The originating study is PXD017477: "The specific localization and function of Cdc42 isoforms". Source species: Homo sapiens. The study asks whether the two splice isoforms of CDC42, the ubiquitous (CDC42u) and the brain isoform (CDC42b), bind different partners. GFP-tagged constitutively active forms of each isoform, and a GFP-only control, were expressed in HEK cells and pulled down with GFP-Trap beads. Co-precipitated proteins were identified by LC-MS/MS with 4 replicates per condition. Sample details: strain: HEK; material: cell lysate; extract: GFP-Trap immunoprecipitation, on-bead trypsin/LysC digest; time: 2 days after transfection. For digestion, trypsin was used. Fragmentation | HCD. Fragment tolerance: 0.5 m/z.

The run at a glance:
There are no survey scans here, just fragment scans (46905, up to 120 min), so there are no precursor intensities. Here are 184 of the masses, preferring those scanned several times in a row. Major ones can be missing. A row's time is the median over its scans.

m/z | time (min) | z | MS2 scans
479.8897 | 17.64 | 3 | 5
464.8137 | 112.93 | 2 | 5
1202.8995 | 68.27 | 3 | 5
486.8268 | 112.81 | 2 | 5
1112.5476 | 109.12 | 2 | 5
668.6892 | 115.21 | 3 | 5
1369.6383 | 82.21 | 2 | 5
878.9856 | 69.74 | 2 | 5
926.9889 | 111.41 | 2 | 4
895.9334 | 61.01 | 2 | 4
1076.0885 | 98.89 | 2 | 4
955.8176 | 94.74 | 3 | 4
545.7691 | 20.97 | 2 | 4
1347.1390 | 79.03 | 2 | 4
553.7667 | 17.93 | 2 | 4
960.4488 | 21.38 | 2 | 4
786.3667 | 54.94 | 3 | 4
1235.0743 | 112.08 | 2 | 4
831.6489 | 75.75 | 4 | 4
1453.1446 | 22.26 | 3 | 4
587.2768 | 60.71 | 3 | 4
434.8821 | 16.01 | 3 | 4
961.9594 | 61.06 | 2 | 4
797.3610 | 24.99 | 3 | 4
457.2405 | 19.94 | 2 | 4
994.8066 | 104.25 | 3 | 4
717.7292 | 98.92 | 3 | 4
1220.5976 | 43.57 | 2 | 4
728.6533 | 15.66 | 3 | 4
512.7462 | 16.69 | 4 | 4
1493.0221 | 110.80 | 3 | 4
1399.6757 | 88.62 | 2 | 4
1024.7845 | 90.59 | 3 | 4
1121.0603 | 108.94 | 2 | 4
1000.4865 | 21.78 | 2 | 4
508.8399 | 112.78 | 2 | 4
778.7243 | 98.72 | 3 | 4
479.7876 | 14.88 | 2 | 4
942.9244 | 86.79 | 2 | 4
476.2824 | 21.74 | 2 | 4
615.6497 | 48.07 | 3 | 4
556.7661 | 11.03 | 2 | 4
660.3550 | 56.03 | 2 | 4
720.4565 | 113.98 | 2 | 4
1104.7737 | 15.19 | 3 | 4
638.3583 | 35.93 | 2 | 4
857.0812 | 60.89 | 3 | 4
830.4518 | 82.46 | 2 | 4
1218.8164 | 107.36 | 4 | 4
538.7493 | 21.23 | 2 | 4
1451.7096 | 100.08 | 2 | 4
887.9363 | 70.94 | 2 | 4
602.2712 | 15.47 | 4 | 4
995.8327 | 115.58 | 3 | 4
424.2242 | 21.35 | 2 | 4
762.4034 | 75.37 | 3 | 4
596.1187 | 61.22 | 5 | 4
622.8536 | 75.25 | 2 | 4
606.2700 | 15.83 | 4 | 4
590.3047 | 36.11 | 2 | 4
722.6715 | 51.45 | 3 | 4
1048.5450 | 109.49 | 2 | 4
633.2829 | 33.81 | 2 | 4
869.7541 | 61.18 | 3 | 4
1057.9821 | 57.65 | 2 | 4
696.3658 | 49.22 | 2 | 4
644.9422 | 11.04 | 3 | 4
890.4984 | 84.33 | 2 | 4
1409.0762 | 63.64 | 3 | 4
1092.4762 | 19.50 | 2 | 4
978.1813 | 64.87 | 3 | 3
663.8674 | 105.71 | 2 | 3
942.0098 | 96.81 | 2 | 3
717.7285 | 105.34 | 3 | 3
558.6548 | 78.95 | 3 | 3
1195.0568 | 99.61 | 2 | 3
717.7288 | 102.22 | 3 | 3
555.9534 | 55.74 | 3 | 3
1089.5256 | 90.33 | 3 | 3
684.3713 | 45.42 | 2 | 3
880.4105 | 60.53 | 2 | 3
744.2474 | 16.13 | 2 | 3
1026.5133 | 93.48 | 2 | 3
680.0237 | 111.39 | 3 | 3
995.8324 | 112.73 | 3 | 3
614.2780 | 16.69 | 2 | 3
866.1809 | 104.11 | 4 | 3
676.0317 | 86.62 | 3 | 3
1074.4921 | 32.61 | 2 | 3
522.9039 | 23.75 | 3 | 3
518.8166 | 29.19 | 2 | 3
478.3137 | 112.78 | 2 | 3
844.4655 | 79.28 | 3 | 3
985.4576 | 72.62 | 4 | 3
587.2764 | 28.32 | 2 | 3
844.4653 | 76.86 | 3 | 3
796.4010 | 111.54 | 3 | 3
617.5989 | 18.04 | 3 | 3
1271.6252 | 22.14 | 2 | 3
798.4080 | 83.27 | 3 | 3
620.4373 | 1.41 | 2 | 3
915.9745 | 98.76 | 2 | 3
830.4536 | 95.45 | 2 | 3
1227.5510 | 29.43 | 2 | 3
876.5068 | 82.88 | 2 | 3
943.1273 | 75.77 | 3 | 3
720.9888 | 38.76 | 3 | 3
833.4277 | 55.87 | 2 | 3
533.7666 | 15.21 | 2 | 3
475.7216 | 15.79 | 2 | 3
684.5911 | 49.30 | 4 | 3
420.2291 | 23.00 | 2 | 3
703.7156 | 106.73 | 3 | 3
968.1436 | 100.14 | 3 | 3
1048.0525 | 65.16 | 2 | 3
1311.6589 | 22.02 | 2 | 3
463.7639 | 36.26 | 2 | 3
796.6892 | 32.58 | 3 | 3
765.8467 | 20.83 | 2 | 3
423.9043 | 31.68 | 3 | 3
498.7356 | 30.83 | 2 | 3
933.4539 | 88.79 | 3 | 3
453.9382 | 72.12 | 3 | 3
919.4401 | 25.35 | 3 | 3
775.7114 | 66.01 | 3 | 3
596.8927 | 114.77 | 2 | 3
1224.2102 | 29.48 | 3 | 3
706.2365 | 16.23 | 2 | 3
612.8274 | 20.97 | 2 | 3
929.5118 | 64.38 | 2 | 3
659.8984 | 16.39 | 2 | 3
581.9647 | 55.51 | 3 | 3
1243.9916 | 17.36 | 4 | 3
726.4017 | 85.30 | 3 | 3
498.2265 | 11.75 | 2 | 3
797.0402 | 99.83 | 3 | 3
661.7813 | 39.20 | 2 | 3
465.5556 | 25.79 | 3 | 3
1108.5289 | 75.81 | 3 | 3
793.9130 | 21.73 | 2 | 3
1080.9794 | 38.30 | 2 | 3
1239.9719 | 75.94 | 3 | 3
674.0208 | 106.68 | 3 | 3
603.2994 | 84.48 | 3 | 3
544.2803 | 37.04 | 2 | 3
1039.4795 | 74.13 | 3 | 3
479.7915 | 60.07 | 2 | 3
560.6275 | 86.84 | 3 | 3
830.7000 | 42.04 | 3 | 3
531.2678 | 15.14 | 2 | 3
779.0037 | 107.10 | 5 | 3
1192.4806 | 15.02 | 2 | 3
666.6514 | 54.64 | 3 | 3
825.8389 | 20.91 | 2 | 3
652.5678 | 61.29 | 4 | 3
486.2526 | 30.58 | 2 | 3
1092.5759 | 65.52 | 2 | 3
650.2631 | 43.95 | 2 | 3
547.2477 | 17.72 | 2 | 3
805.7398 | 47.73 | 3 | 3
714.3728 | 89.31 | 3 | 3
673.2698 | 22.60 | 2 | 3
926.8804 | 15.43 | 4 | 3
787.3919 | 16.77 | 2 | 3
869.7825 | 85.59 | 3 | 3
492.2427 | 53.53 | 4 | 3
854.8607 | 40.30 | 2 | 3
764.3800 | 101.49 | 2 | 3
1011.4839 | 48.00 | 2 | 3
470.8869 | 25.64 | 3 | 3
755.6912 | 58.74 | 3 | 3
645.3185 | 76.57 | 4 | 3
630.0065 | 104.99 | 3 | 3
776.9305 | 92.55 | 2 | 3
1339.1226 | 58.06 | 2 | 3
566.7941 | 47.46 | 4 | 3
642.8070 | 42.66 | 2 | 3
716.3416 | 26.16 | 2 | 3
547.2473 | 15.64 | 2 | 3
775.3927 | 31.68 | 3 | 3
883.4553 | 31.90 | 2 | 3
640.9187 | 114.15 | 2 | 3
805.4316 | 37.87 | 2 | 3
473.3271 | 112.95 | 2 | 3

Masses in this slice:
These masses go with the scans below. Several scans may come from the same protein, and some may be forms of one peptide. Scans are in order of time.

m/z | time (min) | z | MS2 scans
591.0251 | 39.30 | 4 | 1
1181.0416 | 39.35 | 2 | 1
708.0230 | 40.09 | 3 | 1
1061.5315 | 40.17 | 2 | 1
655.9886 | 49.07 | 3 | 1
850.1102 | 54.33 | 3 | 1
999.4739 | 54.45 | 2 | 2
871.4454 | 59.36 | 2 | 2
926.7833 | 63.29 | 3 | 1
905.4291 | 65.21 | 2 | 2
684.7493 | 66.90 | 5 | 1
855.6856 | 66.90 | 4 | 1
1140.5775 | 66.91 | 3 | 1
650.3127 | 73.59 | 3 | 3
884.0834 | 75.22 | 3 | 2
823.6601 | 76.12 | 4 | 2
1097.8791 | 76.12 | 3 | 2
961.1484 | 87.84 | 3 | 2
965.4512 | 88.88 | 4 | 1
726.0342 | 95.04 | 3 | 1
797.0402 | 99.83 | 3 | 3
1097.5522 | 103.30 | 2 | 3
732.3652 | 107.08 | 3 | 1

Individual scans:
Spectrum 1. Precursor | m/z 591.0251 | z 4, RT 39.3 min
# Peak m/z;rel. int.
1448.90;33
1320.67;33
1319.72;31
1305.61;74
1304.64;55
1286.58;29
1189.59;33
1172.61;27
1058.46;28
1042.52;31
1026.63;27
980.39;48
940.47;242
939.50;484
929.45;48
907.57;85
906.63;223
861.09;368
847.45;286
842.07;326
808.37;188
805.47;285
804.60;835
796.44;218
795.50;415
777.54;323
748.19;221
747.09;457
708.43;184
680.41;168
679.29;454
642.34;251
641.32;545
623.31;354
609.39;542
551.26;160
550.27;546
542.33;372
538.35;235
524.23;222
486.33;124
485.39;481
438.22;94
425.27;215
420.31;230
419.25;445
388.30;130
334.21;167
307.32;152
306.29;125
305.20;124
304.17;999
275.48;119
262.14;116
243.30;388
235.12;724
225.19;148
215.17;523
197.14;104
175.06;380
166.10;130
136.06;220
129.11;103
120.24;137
Likeliest peptide: PHYGSVLDNERLTAEEMDER, 99%
Source protein: Ras GTPase-activating-like protein IQGAP1 (IQGAP1, P46940)
Peak identities: imm(Y) at 136.06, y1 at 175.06, b2 at 235.12, y2 at 304.17, y3 at 419.25, b4-NH3 at 438.22, b5-H2O at 524.23, b5 at 542.33, y4 at 550.27, y4 13C at 551.26, b6-H2O at 623.31, b6 at 641.32, b6 13C at 642.34, y5 at 679.29, y5 13C at 680.41, y12++ at 747.09, b14++ at 777.54, y13-H2O++ at 795.50, y13++ at 804.60, y6 at 808.37, b15++ at 842.07, y14++ at 861.09, b16++ at 906.63, y8 at 980.39

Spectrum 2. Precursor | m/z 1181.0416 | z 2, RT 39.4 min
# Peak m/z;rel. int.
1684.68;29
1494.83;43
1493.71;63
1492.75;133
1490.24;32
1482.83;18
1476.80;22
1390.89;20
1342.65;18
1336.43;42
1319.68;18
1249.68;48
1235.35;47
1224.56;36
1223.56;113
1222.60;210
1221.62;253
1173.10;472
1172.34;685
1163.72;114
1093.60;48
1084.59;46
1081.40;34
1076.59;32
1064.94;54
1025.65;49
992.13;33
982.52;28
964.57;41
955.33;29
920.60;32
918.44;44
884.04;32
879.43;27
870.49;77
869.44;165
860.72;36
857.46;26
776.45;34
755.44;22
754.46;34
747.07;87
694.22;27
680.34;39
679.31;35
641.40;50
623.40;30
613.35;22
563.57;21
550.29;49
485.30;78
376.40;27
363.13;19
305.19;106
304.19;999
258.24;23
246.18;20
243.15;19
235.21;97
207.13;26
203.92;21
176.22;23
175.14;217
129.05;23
Same neutral mass as scan 1, at another charge and at about the same time. Recurring here: scan 1's b2, b6, y1, y2, y4, y5 and y12++.
Likeliest peptide: PHYGSVLDNERLTAEEMDER, 99%
Source protein: Ras GTPase-activating-like protein IQGAP1 (IQGAP1, P46940)
Peak identities: y1 at 175.14, a2 at 207.13, b2 at 235.21, y2 at 304.19, y4 at 550.29, a6 at 613.35, b6-H2O at 623.40, b6 at 641.40, y5 at 679.31, y12++ at 747.07, b7 at 754.46, b8 at 869.44, b8 13C at 870.49, y7 at 879.43, y17++ at 982.52, y9-NH3 at 1076.59, a10 at 1084.59, y9 at 1093.60, p-H2O++ at 1172.34, y10 at 1249.68, b13 at 1482.83, y12 at 1492.75, y12 13C at 1493.71

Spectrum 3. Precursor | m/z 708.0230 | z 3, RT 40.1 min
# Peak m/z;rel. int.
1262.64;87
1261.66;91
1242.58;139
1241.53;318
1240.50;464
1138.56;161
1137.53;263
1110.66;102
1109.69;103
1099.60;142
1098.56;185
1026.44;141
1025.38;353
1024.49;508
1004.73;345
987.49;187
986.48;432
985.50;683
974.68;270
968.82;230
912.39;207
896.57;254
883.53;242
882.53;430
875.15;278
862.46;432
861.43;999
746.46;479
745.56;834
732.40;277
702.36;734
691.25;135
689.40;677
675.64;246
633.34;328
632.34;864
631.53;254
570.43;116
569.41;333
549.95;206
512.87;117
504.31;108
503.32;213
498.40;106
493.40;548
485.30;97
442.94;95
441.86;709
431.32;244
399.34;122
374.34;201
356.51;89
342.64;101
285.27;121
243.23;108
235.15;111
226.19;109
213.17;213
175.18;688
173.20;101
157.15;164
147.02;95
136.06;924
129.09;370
Likeliest peptide: RQNVAYEYLCHLEEAKR, 90%
Source protein: Ras GTPase-activating-like protein IQGAP1 (IQGAP1, P46940)
Peak identities: a1 at 129.09, imm(Y) at 136.06, y1-H2O at 157.15, y1 at 175.18, b2 or b5++ at 285.27, y3 at 374.34, b3 at 399.34, b7++ at 431.32, y7++ at 441.86, y4-H2O at 485.30, y8++ at 493.40, b4 at 498.40, y4 at 503.32, b8++ at 512.87, y9++ at 549.95, b9++ or b5 at 569.41, y10++ at 631.53, y5 at 632.34, y5 13C at 633.34, b11++ at 689.40, p-H2O+++ at 702.36, b6 at 732.40, y6 at 745.56, y6 13C at 746.46, b7 at 861.43, b14++ at 875.15, y7 at 882.53, y7 13C at 883.53, b16++ or y16-H2O++ at 974.68, y8 at 985.50, y8 13C at 986.48, b8 at 1024.49, b8 13C at 1025.38, y9 at 1098.56, y9 13C at 1099.60, b9 at 1137.53, b9 13C at 1138.56, b10 at 1240.50, b10 13C at 1241.53, y10 at 1261.66, y10 13C at 1262.64

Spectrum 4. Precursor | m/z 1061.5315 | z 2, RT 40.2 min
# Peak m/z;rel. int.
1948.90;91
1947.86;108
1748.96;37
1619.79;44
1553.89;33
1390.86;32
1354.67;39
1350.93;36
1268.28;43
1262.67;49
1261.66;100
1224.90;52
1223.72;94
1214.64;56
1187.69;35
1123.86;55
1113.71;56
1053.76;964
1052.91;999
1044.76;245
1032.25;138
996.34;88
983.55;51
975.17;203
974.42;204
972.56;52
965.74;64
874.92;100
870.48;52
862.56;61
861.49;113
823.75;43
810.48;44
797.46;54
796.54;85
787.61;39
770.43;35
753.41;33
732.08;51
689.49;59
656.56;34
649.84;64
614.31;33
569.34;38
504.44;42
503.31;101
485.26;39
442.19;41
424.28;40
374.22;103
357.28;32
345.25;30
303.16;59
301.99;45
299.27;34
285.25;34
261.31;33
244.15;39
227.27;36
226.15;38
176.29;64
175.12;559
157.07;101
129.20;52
Same neutral mass as scan 3, in a different charge state and at about the same time. Shared peaks include that scan's b7, b14++, y1, y3, y4 and y10.
Likeliest peptide: RQNVAYEYLCHLEEAKR, 90%
Source protein: Ras GTPase-activating-like protein IQGAP1 (IQGAP1, P46940)
Peak identities: a1 at 129.20, y1-H2O at 157.07, y1 at 175.12, y2 at 303.16, y3-NH3 at 357.28, y3 at 374.22, y4-H2O at 485.26, y4 at 503.31, y4 13C at 504.44, b5 at 569.34, y5-H2O at 614.31, b13++ at 810.48, b7 at 861.49, b14++ at 874.92, b16++ or y16-H2O++ at 974.42, y16++ at 983.55, p-H2O++ at 1052.91, y10 at 1261.66, y10 13C at 1262.67, y12 at 1553.89, b13 at 1619.79, b14 at 1748.96, b16 at 1947.86

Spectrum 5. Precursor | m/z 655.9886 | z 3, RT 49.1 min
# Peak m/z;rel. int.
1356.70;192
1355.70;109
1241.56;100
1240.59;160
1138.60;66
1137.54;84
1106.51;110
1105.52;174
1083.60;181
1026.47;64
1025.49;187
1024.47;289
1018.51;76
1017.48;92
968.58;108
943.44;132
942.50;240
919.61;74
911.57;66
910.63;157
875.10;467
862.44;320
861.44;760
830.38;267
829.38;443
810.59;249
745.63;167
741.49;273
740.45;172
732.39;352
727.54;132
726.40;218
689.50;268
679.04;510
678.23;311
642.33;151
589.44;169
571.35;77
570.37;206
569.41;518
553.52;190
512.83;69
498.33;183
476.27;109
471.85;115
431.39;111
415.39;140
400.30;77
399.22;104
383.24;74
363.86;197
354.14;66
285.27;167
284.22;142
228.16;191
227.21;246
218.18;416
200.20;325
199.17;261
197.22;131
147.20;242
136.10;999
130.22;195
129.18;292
Relative to scan 3, the neutral mass is about 156.10 Da lighter. The peaks in common include scan 3's b7, b7++, b8, b8++, b9, b10, b11++ and b14++. Shifted by that mass: that scan's y3 to 218.18 (y2 here), y5 to 476.27 (y4 here), y6 to 589.44 (y5 here), y7 to 726.40 (y6 here), y8 to 829.38 (y7 here).
Likeliest peptide: RQNVAYEYLCHLEEAK, 90%
Source protein: Ras GTPase-activating-like protein IQGAP1 (IQGAP1, P46940)
Peak identities: a1 at 129.18, imm(Y) at 136.10, y1 at 147.20, y2-H2O or b3++ at 200.20, y2 at 218.18, b2 or b5++ at 285.27, b3 at 399.22, y7++ at 415.39, b7++ at 431.39, y8++ at 471.85, y4 at 476.27, b4 at 498.33, b8++ at 512.83, y9++ at 553.52, b9++ or b5 at 569.41, y5 at 589.44, b11++ at 689.50, y6 at 726.40, y6 13C at 727.54, b6 at 732.39, b13++ at 810.59, y7 at 829.38, y7 13C at 830.38, b7 at 861.44, b7 13C at 862.44, b14++ at 875.10, b15++ at 910.63, y8 at 942.50, y8 13C at 943.44, b8 at 1024.47, b8 13C at 1025.49, y9 at 1105.52, y9 13C at 1106.51, b9 at 1137.54, b9 13C at 1138.60, b10 at 1240.59, b10 13C at 1241.56

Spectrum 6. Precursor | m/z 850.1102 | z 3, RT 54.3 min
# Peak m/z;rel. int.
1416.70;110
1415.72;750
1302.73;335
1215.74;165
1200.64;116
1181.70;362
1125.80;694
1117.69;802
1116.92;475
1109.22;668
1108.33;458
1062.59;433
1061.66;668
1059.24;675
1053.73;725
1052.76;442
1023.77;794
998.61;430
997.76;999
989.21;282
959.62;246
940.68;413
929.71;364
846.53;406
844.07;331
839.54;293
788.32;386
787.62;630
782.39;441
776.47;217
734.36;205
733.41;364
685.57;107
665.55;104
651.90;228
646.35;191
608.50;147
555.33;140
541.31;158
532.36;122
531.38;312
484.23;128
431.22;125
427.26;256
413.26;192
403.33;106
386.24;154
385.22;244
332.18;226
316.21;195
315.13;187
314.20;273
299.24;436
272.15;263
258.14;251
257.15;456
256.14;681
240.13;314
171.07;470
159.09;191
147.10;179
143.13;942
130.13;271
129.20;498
Likeliest peptide: GLQQQNSDWYLKQLLSDKQQK, 99%
Source protein: Ras GTPase-activating-like protein IQGAP1 (IQGAP1, P46940)
Peak identities: y1-H2O at 129.20, a2 at 143.13, y1 at 147.10, imm(W) at 159.09, b2 at 171.07, b3 at 299.24, y3-H2O at 385.22, y3 at 403.33, b4 at 427.26, y4 at 531.38, y4 13C at 532.36, b5 at 555.33, y10++ at 608.50, y5 at 646.35, y6 at 733.41, y6 13C at 734.36, y13++ at 839.54, y7 at 846.53, y15++ at 940.68, y8 at 959.62, y16++ at 997.76, y17++ at 1061.66, y18++ at 1125.80, y10 at 1215.74

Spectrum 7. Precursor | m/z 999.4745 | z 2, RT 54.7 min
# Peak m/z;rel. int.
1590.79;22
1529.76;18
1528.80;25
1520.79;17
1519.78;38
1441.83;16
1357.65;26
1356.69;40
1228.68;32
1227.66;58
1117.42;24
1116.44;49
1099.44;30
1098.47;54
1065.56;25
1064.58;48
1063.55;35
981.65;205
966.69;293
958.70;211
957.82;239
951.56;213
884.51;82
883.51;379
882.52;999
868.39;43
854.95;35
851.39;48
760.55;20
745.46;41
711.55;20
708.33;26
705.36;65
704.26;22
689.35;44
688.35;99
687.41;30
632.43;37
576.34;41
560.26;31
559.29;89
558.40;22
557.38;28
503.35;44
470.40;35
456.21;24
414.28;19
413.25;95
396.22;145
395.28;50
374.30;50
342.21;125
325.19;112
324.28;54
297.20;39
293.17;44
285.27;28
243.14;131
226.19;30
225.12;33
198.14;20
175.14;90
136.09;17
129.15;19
Likeliest peptide: QNVAYEYLC[+31.9898]HLEEAKR, 40%; alternatively none of these, 60%
Source protein: Ras GTPase-activating-like protein IQGAP1 (IQGAP1, P46940), if the peptide is right
Peak identities: imm(Y) at 136.09, y1 at 175.14, b2-H2O at 225.12, b2 at 243.14, y2-H2O at 285.27, b3-H2O at 324.28, b3-NH3 at 325.19, b3 at 342.21, y3 at 374.30, b4-H2O at 395.28, b4-NH3 at 396.22, b4 at 413.25, b4 13C at 414.28, y4 at 503.35, b5-NH3 at 559.29, b5-NH3 13C at 560.26, b5 at 576.34, y5 at 632.43, b6-H2O at 687.41, b6-NH3 at 688.35, b6-NH3 13C at 689.35, b6 at 705.36, y6 at 745.46, b7-NH3 at 851.39, b7 at 868.39, y7 at 882.52, y7 13C at 883.51, b8 at 981.65, b9-H2O at 1098.47, b9 at 1116.44, b9 13C at 1117.42

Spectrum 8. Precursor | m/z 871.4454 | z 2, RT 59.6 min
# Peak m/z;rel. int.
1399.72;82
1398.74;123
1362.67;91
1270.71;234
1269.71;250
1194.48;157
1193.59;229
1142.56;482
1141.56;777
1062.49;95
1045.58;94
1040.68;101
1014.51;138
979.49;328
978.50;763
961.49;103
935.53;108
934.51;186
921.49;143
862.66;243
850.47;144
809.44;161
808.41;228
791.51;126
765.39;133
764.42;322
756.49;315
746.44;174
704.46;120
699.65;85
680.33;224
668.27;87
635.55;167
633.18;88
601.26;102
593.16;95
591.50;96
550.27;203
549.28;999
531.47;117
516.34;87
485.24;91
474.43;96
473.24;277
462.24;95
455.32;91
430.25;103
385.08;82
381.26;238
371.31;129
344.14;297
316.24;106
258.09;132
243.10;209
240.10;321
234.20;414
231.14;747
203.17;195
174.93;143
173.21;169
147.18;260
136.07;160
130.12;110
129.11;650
Likeliest peptide: TELEKYGIQMPAFSK, 99%
Source protein: Ras GTPase-activating-like protein IQGAP1 (IQGAP1, P46940)
Peak identities: y1-H2O at 129.11, imm(Y) at 136.07, y1 at 147.18, a2 at 203.17, b2 at 231.14, y2 at 234.20, a3 at 316.24, b3 at 344.14, y3 at 381.26, b4-H2O at 455.32, b4 at 473.24, b4 13C at 474.43, y5 at 549.28, y5 13C at 550.27, b5 at 601.26, y11++ at 635.55, y6 at 680.33, b6-H2O at 746.44, y13++ at 756.49, b6 at 764.42, b6 13C at 765.39, y7 at 808.41, p-H2O++ at 862.66, y8 at 921.49, b8 at 934.51, b8 13C at 935.53, y9-NH3 at 961.49, y9 at 978.50, y9 13C at 979.49, b9-NH3 at 1045.58, b9 at 1062.49, y10 at 1141.56, y10 13C at 1142.56, b10 at 1193.59, b10 13C at 1194.48, y11 at 1269.71, y11 13C at 1270.71, y12 at 1398.74, y12 13C at 1399.72

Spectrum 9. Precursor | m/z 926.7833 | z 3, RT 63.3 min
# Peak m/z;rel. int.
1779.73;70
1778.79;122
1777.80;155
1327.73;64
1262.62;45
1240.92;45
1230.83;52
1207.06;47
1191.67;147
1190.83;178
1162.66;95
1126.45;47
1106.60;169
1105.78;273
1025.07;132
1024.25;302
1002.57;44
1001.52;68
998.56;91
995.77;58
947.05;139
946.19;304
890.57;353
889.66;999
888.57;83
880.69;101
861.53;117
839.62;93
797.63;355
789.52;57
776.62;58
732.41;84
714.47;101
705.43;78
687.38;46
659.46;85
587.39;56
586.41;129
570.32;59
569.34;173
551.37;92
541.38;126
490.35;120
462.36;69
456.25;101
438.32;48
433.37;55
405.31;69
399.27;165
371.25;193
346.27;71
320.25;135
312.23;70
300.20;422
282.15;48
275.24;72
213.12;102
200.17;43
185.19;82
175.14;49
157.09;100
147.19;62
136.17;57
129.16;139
Likeliest peptide: SPDVGLYGVIPECGETYHSDLAEAKK, 90%
Source protein: Ras GTPase-activating-like protein IQGAP1 (IQGAP1, P46940)
Peak identities: y1-H2O at 129.16, imm(Y) at 136.17, y1 at 147.19, a2 at 157.09, b2 at 185.19, b4++ at 200.17, y2 at 275.24, b3-H2O at 282.15, b3 at 300.20, y3 at 346.27, a4 at 371.25, b4 at 399.27, b5-H2O at 438.32, b5 at 456.25, a6 at 541.38, b6-H2O at 551.37, b6 at 569.34, b6 13C at 570.32, y6 at 659.46, b7-H2O at 714.47, b7 at 732.41, y14++ at 776.62, b8 at 789.52, y8 at 861.53, y16-H2O++ at 880.69, b9 at 888.57, y16++ at 889.66, y17++ at 946.19, y18++ at 995.77, y9 at 998.56, b10 at 1001.52, b10 13C at 1002.57, y19++ at 1024.25, y20++ at 1105.78, y22++ at 1190.83, y11 at 1262.62, y16 at 1777.80, y16 13C at 1778.79

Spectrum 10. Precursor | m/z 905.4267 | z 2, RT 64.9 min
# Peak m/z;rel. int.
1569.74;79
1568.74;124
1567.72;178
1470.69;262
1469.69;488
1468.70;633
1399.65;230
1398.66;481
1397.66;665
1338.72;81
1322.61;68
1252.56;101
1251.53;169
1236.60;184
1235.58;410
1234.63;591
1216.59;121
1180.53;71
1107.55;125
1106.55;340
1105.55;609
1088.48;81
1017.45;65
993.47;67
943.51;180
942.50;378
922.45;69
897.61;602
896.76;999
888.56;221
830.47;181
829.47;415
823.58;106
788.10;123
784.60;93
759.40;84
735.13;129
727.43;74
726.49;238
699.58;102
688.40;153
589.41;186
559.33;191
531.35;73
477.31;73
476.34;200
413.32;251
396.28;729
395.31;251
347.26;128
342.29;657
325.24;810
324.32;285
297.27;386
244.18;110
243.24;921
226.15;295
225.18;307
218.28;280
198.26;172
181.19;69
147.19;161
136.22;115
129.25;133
Relative to scan 5, this peptide measures about 156.11 Da lighter. Shared peaks include scan 5's y1, y2, y4, y5, y6, y7, y8 and y9. Moved by the same mass: scan 5's b3 to 243.24 (b2 here), b4 to 342.29 (b3 here).
Likeliest peptide: QNVAYEYLCHLEEAK, 90%
Source protein: Ras GTPase-activating-like protein IQGAP1 (IQGAP1, P46940)
Peak identities: y1-H2O at 129.25, imm(Y) at 136.22, y1 at 147.19, y2 at 218.28, b2-H2O at 225.18, b2 at 243.24, b3-H2O at 324.32, b3-NH3 at 325.24, b3 at 342.29, y3 at 347.26, b4-H2O at 395.31, b4-NH3 at 396.28, b4 at 413.32, y4 at 476.34, y4 13C at 477.31, b5-NH3 at 559.33, y5 at 589.41, b6-NH3 at 688.40, y11++ at 699.58, y6 at 726.49, y6 13C at 727.43, y12++ at 735.13, y13++ at 784.60, y7 at 829.47, y7 13C at 830.47, p-H2O++ at 896.76, y8 at 942.50, y8 13C at 943.51, y9 at 1105.55, y9 13C at 1106.55, y10-H2O at 1216.59, y10 at 1234.63, y10 13C at 1235.58, y11 at 1397.66, y11 13C at 1398.66, y12 at 1468.70, y12 13C at 1469.69, y13 at 1567.72, y13 13C at 1568.74

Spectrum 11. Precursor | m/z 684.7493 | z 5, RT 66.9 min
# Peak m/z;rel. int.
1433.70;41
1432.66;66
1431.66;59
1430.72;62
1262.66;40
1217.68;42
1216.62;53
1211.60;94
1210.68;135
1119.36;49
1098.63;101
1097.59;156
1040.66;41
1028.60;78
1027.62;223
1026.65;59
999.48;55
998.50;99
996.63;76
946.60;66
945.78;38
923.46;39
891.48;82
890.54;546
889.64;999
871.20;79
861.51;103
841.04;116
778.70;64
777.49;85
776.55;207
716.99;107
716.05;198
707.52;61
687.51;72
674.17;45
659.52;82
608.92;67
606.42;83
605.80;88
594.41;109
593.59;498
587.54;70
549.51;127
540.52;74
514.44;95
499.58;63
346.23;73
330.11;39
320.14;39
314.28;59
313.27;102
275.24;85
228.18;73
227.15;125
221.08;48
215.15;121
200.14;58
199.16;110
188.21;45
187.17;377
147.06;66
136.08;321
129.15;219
Against scan 9, this peptide measures about 641.38 Da heavier. Recurring here: that scan's y2, y3, y6, y8, y9, y11, y14++ and y16++. Moved by the same mass: scan 9's b4 to 1040.66 (b10 here), b5 to 1097.59 (b11 here), b6 to 1210.68 (b12 here).
Likeliest peptide: TLSALRSPDVGLYGVIPECGETYHSDLAEAKK, 90%
Source protein: Ras GTPase-activating-like protein IQGAP1 (IQGAP1, P46940)
Peak identities: y1-H2O at 129.15, imm(Y) at 136.08, y1 at 147.06, a2 at 187.17, b2 at 215.15, y2 at 275.24, y6++ at 330.11, y3 at 346.23, b11++ at 549.51, y16+++ at 593.59, b12++ at 605.80, y6 at 659.52, b14++ at 716.05, y14++ at 776.55, y15++ at 841.04, y8 at 861.51, y16++ at 889.64, b9-H2O at 923.46, y9 at 998.50, y9 13C at 999.48, b10 at 1040.66, b11 at 1097.59, b11 13C at 1098.63, b12 at 1210.68, y11 at 1262.66

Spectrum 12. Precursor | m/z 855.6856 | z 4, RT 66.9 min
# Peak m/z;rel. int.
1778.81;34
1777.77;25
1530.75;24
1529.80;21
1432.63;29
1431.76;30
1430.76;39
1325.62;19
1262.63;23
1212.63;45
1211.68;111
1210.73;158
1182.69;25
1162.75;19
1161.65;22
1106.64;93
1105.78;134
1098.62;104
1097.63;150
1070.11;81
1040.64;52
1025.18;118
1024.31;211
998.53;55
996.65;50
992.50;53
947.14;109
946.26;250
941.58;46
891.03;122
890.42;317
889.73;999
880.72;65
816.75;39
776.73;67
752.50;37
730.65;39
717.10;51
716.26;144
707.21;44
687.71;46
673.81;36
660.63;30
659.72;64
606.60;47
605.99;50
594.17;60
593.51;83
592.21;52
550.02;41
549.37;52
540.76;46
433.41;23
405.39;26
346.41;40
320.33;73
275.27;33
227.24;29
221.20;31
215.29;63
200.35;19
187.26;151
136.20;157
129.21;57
Same neutral mass as scan 11, at another charge and at about the same time. The peaks in common include that scan's b14++, y2, y3, y9, y11, y14++, y16++ and y16+++.
Likeliest peptide: TLSALRSPDVGLYGVIPECGETYHSDLAEAKK, 90%
Source protein: Ras GTPase-activating-like protein IQGAP1 (IQGAP1, P46940)
Peak identities: y1-H2O at 129.21, imm(Y) at 136.20, a2 at 187.26, b2 at 215.29, y2 at 275.27, y3 at 346.41, b11++ at 549.37, y16+++ at 593.51, b12++ at 605.99, b14++ at 716.26, y14++ at 776.73, y16++ at 889.73, b9 at 941.58, y17++ at 946.26, y9 at 998.53, y19++ at 1024.31, b10 at 1040.64, b11 at 1097.63, b11 13C at 1098.62, y20++ at 1105.78, y10 at 1161.65, y10 13C at 1162.75, b12 at 1210.73, y11 at 1262.63, b15 at 1529.80, b15 13C at 1530.75, y16 at 1777.77, y16 13C at 1778.81

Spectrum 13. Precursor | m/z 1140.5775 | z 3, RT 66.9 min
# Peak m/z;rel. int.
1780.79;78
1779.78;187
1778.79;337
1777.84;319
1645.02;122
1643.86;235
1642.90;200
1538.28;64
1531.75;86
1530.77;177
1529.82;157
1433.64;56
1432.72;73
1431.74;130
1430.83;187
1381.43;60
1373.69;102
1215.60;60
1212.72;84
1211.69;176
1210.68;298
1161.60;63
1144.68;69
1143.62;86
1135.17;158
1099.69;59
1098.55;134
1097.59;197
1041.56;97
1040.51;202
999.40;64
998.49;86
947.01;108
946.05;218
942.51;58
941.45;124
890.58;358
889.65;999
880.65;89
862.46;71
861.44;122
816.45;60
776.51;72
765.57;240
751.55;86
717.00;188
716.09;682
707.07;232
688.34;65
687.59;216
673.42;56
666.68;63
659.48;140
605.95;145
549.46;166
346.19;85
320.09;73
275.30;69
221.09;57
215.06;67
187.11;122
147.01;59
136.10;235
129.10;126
The same neutral mass as scan 11, at another charge and at about the same time. Recurring here: that scan's y1, y2, y3, y6, y8, y9, y14++ and y16++.
Likeliest peptide: TLSALRSPDVGLYGVIPECGETYHSDLAEAKK, 90%
Source protein: Ras GTPase-activating-like protein IQGAP1 (IQGAP1, P46940)
Peak identities: y1-H2O at 129.10, imm(Y) at 136.10, y1 at 147.01, a2 at 187.11, b2 at 215.06, y2 at 275.30, y3 at 346.19, b11++ at 549.46, b12++ at 605.95, y6 at 659.48, b13++ at 687.59, b14-H2O++ at 707.07, b14++ at 716.09, b15++ at 765.57, y14++ at 776.51, y8 at 861.44, y8 13C at 862.46, y16++ at 889.65, b9 at 941.45, b9 13C at 942.51, y17++ at 946.05, y9 at 998.49, y9 13C at 999.40, b10 or y29+++ at 1040.51, b11 at 1097.59, b11 13C at 1098.55, y10-H2O at 1143.62, y10-H2O 13C at 1144.68, y10 at 1161.60, b12 at 1210.68, b13 or y12-H2O at 1373.69, b14 at 1430.83, b14 13C at 1431.74, b15 at 1529.82, b15 13C at 1530.77, b16 at 1642.90, b16 13C at 1643.86, y16 at 1777.84, y16 13C at 1778.79

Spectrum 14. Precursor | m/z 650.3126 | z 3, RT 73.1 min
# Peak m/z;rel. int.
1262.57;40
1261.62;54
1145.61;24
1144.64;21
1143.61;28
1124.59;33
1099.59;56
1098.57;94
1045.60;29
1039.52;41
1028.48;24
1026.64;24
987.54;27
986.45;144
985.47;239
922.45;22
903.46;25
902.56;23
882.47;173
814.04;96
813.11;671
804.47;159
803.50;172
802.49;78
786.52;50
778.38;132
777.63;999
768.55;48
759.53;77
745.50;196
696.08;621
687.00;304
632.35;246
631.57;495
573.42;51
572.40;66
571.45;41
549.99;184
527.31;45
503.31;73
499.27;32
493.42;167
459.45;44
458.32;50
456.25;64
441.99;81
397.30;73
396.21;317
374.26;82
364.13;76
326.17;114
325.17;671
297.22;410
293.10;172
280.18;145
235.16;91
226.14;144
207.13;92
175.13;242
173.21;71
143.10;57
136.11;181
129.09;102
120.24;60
Compared with scan 3, this peptide measures about 173.13 Da lighter. Recurring here: that scan's y7, y7++, y8, y8++, y9, y9++, y10 and y10++. Moved by the same mass: that scan's b3 to 226.14 (b2 here), b4 to 325.17 (b3 here).
Likeliest peptide: [-17.0265]-QNVAYEYLCHLEEAKR, 90%
Source protein: Ras GTPase-activating-like protein IQGAP1 (IQGAP1, P46940)
Peak identities: imm(Y) at 136.11, y1 at 175.13, b2 at 226.14, b5++ at 280.18, a3 at 297.22, b3 at 325.17, y3 at 374.26, b4 at 396.21, b4 13C at 397.30, y7++ at 441.99, y8++ at 493.42, y4 at 503.31, y9++ at 549.99, y10++ at 631.57, y5 at 632.35, y11-H2O++ at 687.00, y11++ at 696.08, y6 at 745.50, y12-H2O++ at 768.55, y12++ at 777.63, y13++ at 813.11, y7 at 882.47, y8 at 985.47, y8 13C at 986.45, y9 at 1098.57, y9 13C at 1099.59, y10 at 1261.62, y10 13C at 1262.57

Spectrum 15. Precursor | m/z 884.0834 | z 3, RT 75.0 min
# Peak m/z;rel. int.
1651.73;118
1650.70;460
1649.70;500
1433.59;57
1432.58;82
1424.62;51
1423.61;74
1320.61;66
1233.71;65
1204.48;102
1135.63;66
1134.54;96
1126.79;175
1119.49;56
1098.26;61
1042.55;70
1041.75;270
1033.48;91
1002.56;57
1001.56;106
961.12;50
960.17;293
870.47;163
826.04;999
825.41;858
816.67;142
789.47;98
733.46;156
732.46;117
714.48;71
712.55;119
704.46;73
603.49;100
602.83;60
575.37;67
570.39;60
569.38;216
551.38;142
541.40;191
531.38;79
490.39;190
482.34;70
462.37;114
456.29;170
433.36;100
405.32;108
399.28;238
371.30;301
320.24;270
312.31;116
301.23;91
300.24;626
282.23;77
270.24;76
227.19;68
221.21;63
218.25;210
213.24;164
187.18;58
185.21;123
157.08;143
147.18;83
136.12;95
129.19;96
Relative to scan 9, the neutral mass is about 128.10 Da lighter. Shared peaks include that scan's b3, b4, b5, b6, b7, b8, b10 and y1. Moved by the same mass: scan 9's y3 to 218.25 (y2 here), y6 to 531.38 (y5 here), y8 to 733.46 (y7 here), y9 to 870.47 (y8 here), y11 to 1134.54 (y10 here).
Likeliest peptide: SPDVGLYGVIPECGETYHSDLAEAK, 90%
Source protein: Ras GTPase-activating-like protein IQGAP1 (IQGAP1, P46940)
Peak identities: y1-H2O at 129.19, imm(Y) at 136.12, y1 at 147.18, a2 at 157.08, b2 at 185.21, y2 at 218.25, b3-H2O at 282.23, b3 at 300.24, a4 at 371.30, b4 at 399.28, b5 at 456.29, y5 at 531.38, a6 at 541.40, b6-H2O at 551.38, b6 at 569.38, b6 13C at 570.39, a7 at 704.46, y13++ at 712.55, b7-H2O at 714.48, b7 at 732.46, y7 at 733.46, b8 at 789.47, y15-H2O++ at 816.67, y15++ at 825.41, y8 at 870.47, y18++ at 960.17, b10 at 1001.56, b10 13C at 1002.56, y9 at 1033.48, y19++ at 1041.75, y20++ at 1098.26, y21++ at 1126.79, y10 at 1134.54, y10 13C at 1135.63, y23++ at 1233.71, y12 at 1320.61, y13 at 1423.61, y13 13C at 1424.62, y15 at 1649.70, y15 13C at 1650.70

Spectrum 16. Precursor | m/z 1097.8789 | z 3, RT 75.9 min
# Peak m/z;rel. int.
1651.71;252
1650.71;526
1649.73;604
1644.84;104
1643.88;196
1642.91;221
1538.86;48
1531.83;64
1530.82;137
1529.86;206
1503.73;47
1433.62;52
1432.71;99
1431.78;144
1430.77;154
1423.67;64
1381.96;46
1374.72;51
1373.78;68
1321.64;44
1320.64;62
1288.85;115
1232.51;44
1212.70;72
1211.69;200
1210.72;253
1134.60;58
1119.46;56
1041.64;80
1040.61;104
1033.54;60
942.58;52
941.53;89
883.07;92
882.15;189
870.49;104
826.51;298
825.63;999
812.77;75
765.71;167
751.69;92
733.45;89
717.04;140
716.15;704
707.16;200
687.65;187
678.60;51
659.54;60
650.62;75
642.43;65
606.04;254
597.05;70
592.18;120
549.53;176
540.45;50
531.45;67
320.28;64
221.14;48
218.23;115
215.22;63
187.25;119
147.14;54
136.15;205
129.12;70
Relative to scan 11, this peptide measures about 128.10 Da lighter. Shared peaks include scan 11's b2, b10, b11++, b12, b12++, b14++ and y1. Moved by the same mass: that scan's y3 to 218.23 (y2 here), y6 to 531.45 (y5 here), y8 to 733.45 (y7 here), y9 to 870.49 (y8 here), y11 to 1134.60 (y10 here).
Likeliest peptide: TLSALRSPDVGLYGVIPECGETYHSDLAEAK, 90%
Source protein: Ras GTPase-activating-like protein IQGAP1 (IQGAP1, P46940)
Peak identities: y1-H2O at 129.12, imm(Y) at 136.15, y1 at 147.14, a2 or b4++ at 187.25, b2 at 215.22, y2 at 218.23, y5 at 531.45, b11++ at 549.53, b12++ at 606.04, b6 at 642.43, b13++ at 687.65, b14++ at 716.15, y7 at 733.45, y21+++ at 751.69, b15++ at 765.71, y15++ at 825.63, y8 at 870.49, y16++ at 882.15, b9 at 941.53, b9 13C at 942.58, y9 at 1033.54, b10 at 1040.61, y10 at 1134.60, b12 at 1210.72, y12 at 1320.64, y12 13C at 1321.64, b13 at 1373.78, b13 13C at 1374.72, y13 at 1423.67, b14 at 1430.77, b14 13C at 1431.78, b15 at 1529.86, b15 13C at 1530.82, b16 at 1642.91, b16 13C at 1643.88, y15 at 1649.73, y15 13C at 1650.71

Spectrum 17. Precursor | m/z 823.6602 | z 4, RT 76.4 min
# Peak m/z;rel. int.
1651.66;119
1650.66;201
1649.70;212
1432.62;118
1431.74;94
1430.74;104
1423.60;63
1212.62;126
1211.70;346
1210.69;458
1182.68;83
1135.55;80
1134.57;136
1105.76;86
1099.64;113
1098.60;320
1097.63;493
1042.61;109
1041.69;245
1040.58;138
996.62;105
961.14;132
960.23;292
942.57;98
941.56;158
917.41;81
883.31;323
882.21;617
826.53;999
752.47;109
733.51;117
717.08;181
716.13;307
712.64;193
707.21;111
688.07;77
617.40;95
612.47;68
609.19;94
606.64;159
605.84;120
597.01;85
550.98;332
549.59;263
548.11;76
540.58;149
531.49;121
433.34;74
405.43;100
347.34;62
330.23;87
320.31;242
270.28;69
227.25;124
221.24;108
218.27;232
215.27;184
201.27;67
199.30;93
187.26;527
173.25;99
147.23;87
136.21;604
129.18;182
The same neutral mass as scan 16, in a different charge state. Recurring here: scan 16's y1, y2, y5, y7, y10, y13, y15 and y16++.
Likeliest peptide: TLSALRSPDVGLYGVIPECGETYHSDLAEAK, 90%
Source protein: Ras GTPase-activating-like protein IQGAP1 (IQGAP1, P46940)
Peak identities: y1-H2O at 129.18, imm(Y) at 136.21, y1 at 147.23, a2 at 187.26, y2-NH3 at 201.27, b2 at 215.27, y2 at 218.27, y3-NH3 at 330.23, y3 at 347.34, y5 at 531.49, b11++ at 549.59, y15+++ at 550.98, b12++ at 605.84, b14++ at 716.13, y7 at 733.51, b8 at 826.53, y16++ at 882.21, b9 at 941.56, b9 13C at 942.57, y18++ at 960.23, b10 at 1040.58, y19++ at 1041.69, b11 at 1097.63, b11 13C at 1098.60, y10 at 1134.57, y10 13C at 1135.55, a12 at 1182.68, b12 at 1210.69, y13 at 1423.60, b14 at 1430.74, b14 13C at 1431.74, y15 at 1649.70, y15 13C at 1650.66

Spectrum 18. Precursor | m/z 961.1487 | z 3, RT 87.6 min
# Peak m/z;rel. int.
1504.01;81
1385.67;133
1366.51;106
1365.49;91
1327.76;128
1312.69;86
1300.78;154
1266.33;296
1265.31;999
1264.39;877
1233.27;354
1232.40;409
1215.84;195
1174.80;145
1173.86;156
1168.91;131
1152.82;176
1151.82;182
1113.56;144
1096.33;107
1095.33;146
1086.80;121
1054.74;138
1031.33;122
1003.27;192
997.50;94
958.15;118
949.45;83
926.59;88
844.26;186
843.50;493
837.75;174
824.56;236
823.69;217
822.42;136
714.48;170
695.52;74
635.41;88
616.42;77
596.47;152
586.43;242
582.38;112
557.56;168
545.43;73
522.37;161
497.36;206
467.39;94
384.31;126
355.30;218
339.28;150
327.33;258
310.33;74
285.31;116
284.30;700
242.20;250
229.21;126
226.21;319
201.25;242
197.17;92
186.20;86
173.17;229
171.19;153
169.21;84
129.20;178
Likeliest peptide: LGLAPQIQDLYGKVDFTEEEINNM[Oxidation]K, 90%
Source protein: Ras GTPase-activating-like protein IQGAP1 (IQGAP1, P46940)
Peak identities: y1-H2O at 129.20, b2 at 171.19, b3 at 284.30, b4 at 355.30, y4 at 522.37, y14+++ at 557.56, y5 or b12++ at 635.41, y21+++ at 843.50, y17++ at 1031.33, y18++ at 1095.33, y19++ at 1151.82, y20++ at 1215.84, y21++ at 1264.39, y11 at 1385.67

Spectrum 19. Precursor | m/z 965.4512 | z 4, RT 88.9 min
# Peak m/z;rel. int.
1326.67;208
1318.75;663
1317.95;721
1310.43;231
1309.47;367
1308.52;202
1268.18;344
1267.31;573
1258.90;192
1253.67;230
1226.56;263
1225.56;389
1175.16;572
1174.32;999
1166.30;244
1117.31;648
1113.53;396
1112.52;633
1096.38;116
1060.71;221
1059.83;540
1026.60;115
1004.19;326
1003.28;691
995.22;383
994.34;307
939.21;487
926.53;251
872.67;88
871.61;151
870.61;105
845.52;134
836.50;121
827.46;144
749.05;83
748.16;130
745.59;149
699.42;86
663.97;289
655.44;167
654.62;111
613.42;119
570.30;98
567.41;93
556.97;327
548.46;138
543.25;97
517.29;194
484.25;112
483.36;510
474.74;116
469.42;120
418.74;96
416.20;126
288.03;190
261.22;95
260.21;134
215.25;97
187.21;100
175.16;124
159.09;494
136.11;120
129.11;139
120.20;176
Likeliest peptide: AQAHAENNEFITWNDIQACVDHVNLVVQEEHER, 90%
Source protein: Ras GTPase-activating-like protein IQGAP1 (IQGAP1, P46940)
Peak identities: imm(F) at 120.20, imm(W) at 159.09, y1 at 175.16, b8++ at 418.74, b9++ at 483.36, b10++ at 556.97, y4 at 570.30, b11++ at 613.42, b12++ at 663.97, y5 at 699.42, y6 at 827.46, b8 at 836.50, b15++ at 871.61, y7 at 926.53, y16++ at 939.21, y17++ at 1003.28, y18++ at 1059.83, b10 at 1112.52, b10 13C at 1113.53, y19++ at 1117.31, y20++ at 1174.32, b11 at 1225.56, b11 13C at 1226.56, y21++ at 1267.31, y22++ at 1317.95, b12 at 1326.67

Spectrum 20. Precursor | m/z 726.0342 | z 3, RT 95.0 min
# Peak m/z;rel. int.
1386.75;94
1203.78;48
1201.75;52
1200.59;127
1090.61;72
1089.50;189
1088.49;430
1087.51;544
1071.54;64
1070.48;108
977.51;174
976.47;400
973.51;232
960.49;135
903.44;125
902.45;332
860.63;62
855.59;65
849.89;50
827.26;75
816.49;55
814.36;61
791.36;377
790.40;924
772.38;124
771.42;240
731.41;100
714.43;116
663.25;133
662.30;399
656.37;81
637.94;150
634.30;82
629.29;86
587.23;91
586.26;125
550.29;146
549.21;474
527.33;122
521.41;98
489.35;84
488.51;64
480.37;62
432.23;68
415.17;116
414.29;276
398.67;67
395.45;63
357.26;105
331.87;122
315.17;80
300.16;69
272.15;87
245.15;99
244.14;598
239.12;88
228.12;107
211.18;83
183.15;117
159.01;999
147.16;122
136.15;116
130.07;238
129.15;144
Likeliest peptide: HTD[Dehydrated]NVIQWLNAMDEIGLPK, 80%; alternatively HT[Dehydrated]DNVIQWLNAMDEIGLPK, 5%; alternatively none of these, 15%
Positional isomers that this scan does not fully resolve.
Source protein: Ras GTPase-activating-like protein IQGAP1 (IQGAP1, P46940)
Peak identities, taking the likeliest candidate: y1-H2O at 129.15, y1-NH3 at 130.07, y1 at 147.16, imm(W) at 159.01, a2 at 211.18, b2 at 239.12, y2 at 244.14, b6++ at 331.87, y3 at 357.26, y4 at 414.29, b4-H2O at 432.23, y5 at 527.33, b5 at 549.21, b5 13C at 550.29, b11-NH3++ or b11-H2O++ at 629.29, a6 at 634.30, b11++ at 637.94, y6 at 656.37, b6 at 662.30, b6 13C at 663.25, y7 at 771.42, b7 at 790.40, b7 13C at 791.36, y14++ at 814.36, b14-H2O++ at 816.49, y8 at 902.45, y8 13C at 903.44, y17-H2O++ at 960.49, y9 at 973.51, b8 at 976.47, b8 13C at 977.51, y10-NH3 at 1070.48, y10 at 1087.51, y10 13C at 1088.49, y11 at 1200.59, y11 13C at 1201.75, y12 at 1386.75

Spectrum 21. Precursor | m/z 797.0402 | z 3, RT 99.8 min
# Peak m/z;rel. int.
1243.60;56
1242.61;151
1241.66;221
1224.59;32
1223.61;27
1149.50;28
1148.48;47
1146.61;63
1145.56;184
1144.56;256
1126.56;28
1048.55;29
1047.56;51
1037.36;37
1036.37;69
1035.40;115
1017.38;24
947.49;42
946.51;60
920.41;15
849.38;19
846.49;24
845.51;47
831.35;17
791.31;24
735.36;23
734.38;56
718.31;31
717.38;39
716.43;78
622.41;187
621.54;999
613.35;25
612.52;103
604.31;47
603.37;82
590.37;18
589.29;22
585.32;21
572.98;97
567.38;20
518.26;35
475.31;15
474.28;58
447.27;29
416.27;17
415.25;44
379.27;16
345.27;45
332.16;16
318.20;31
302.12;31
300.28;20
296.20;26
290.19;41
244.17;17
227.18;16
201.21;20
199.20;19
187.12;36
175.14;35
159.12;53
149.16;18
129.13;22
Likeliest peptide: WMEACLGEDLPPTTELEEGLR, 90%
Source protein: Ras GTPase-activating-like protein IQGAP1 (IQGAP1, P46940)
Peak identities: y1 at 175.14, a2 at 290.19, b2 at 318.20, y3 at 345.27, b3 at 447.27, y4 at 474.28, y4 13C at 475.31, b4 at 518.26, y10++ at 572.98, y5-H2O at 585.32, y5 at 603.37, y11-H2O++ at 612.52, y11++ at 621.54, y6 at 716.43, y6 13C at 717.38, b6 at 734.38, b7 at 791.31, y7 at 845.51, y7 13C at 846.49, b8 at 920.41, y8 at 946.51, y8 13C at 947.49, b9-H2O at 1017.38, b9 at 1035.40, b9 13C at 1036.37, y9 at 1047.56, y9 13C at 1048.55, y10-H2O at 1126.56, y10 at 1144.56, y10 13C at 1145.56, b10 at 1148.48, b10 13C at 1149.50, y11-H2O at 1223.61, y11 at 1241.66, y11 13C at 1242.61

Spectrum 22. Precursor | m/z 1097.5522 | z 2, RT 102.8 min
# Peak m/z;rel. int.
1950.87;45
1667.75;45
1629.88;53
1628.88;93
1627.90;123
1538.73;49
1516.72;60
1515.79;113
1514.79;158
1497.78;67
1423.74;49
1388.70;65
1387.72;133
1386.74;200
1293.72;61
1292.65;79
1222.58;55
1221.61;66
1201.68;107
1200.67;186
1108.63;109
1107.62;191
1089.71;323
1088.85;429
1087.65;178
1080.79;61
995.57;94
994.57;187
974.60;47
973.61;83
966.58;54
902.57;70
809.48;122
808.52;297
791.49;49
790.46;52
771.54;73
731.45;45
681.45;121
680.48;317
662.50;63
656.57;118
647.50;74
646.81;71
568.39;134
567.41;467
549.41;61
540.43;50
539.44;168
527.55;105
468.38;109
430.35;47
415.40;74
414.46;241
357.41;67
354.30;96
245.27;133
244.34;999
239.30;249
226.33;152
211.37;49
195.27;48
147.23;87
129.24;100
Likeliest peptide: HTDNVIQWLNAMDEIGLPK, 99%
Source protein: Ras GTPase-activating-like protein IQGAP1 (IQGAP1, P46940)
Peak identities: y1-H2O at 129.24, y1 at 147.23, a2 at 211.37, y2-H2O at 226.33, b2 at 239.30, y2 at 244.34, b3 at 354.30, y3 at 357.41, y4 at 414.46, y4 13C at 415.40, b4 at 468.38, y5 at 527.55, a5 at 539.44, b5-H2O at 549.41, b5 at 567.41, b5 13C at 568.39, y6 at 656.57, b6-H2O at 662.50, b6 at 680.48, b6 13C at 681.45, y7 at 771.54, b7-H2O at 790.46, b7 at 808.52, b7 13C at 809.48, y8 at 902.57, a8 at 966.58, y9 at 973.61, y9 13C at 974.60, b8 at 994.57, b8 13C at 995.57, y10 at 1087.65, p-H2O++ at 1088.85, b9 at 1107.62, b9 13C at 1108.63, y11 at 1200.67, y11 13C at 1201.68, b10 at 1221.61, b10 13C at 1222.58, b11 at 1292.65, b11 13C at 1293.72, y12 at 1386.74, y12 13C at 1387.72, b12 at 1423.74, y13-NH3 at 1497.78, y13 at 1514.79, y13 13C at 1515.79, b13 at 1538.73, y14 at 1627.90, y14 13C at 1628.88, b14 at 1667.75, b17 at 1950.87

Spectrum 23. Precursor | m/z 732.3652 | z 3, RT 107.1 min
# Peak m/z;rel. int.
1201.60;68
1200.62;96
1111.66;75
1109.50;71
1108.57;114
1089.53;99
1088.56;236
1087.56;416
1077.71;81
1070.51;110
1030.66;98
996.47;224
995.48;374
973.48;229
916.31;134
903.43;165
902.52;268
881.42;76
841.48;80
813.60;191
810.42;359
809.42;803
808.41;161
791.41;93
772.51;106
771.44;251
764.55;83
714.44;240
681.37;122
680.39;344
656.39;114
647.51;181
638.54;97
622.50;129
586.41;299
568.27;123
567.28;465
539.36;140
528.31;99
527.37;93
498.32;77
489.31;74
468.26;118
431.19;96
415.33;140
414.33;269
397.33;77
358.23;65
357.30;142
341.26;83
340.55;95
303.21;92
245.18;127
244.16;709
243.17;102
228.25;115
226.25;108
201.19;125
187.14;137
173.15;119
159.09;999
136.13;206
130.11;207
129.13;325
Against scan 22, the neutral mass is about 0.98 Da heavier. The peaks in common include that scan's y4, y5, y6, y7, y8, y9, y10 and y11.
Likeliest peptide: HTDNVIQ[Deamidated]WLNAMDEIGLPK, 90%; alternatively HTDN[Deamidated]VIQWLNAMDEIGLPK, 5%
Positional isomers that this scan does not fully resolve.
Source protein: Ras GTPase-activating-like protein IQGAP1 (IQGAP1, P46940)
Peak identities, taking the likeliest candidate: y1-H2O at 129.13, imm(W) at 159.09, y2 at 244.16, y3 at 357.30, y4-NH3 at 397.33, y4 at 414.33, b4 at 468.26, b8-H2O++ at 489.31, b8++ at 498.32, y5 at 527.37, b5 at 567.28, b5 13C at 568.27, b11++ at 647.51, y6 at 656.39, b6 at 680.39, b6 13C at 681.37, y7 at 771.44, y7 13C at 772.51, b7-H2O at 791.41, b7 at 809.42, b7 13C at 810.42, y8 at 902.52, y8 13C at 903.43, y9 at 973.48, b8 at 995.48, b8 13C at 996.47, y10-NH3 at 1070.51, y10 at 1087.56, y10 13C at 1088.56, b9 at 1108.57, b9 13C at 1109.50, y11 at 1200.62, y11 13C at 1201.60

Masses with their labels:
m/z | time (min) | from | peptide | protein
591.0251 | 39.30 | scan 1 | PHYGSVLDNERLTAEEMDER | IQGAP1
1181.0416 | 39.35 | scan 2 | PHYGSVLDNERLTAEEMDER | IQGAP1
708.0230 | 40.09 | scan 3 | RQNVAYEYLCHLEEAKR | IQGAP1
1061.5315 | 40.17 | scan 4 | RQNVAYEYLCHLEEAKR | IQGAP1
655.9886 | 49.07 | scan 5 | RQNVAYEYLCHLEEAK | IQGAP1
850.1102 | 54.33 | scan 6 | GLQQQNSDWYLKQLLSDKQQK | IQGAP1
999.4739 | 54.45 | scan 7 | QNVAYEYLC[+31.9898]HLEEAKR (only a guess) | IQGAP1, if the peptide is right
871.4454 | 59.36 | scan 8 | TELEKYGIQMPAFSK | IQGAP1
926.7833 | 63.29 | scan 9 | SPDVGLYGVIPECGETYHSDLAEAKK | IQGAP1
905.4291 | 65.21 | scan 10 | QNVAYEYLCHLEEAK | IQGAP1
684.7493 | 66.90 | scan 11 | TLSALRSPDVGLYGVIPECGETYHSDLAEAKK | IQGAP1
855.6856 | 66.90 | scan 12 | TLSALRSPDVGLYGVIPECGETYHSDLAEAKK | IQGAP1
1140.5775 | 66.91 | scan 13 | TLSALRSPDVGLYGVIPECGETYHSDLAEAKK | IQGAP1
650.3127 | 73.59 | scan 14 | [-17.0265]-QNVAYEYLCHLEEAKR | IQGAP1
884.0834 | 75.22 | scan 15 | SPDVGLYGVIPECGETYHSDLAEAK | IQGAP1
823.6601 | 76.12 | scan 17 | TLSALRSPDVGLYGVIPECGETYHSDLAEAK | IQGAP1
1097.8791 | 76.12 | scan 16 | TLSALRSPDVGLYGVIPECGETYHSDLAEAK | IQGAP1
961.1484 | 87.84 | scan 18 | LGLAPQIQDLYGKVDFTEEEINNM[Oxidation]K | IQGAP1
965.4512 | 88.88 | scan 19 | AQAHAENNEFITWNDIQACVDHVNLVVQEEHER | IQGAP1
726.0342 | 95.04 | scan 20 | HTD[Dehydrated]NVIQWLNAMDEIGLPK (site uncertain) | IQGAP1
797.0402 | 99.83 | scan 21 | WMEACLGEDLPPTTELEEGLR | IQGAP1
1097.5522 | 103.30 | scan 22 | HTDNVIQWLNAMDEIGLPK | IQGAP1
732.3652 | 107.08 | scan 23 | HTDNVIQ[Deamidated]WLNAMDEIGLPK (site uncertain) | IQGAP1

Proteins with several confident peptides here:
- Scans 1, 2, 3, 4, 5, 6, 8, 9, 10, 11, 12, 13, 14, 15, 16, 17, 18, 19, 20, 21, 22 and 23: 15 peptides of Ras GTPase-activating-like protein IQGAP1 (IQGAP1, P46940). These scans cover residues 15-34, 36-73, 112-130, 162-201, 337-357, 506-538 and 642-673 of its 1657 residues. Scan 7 may belong here too.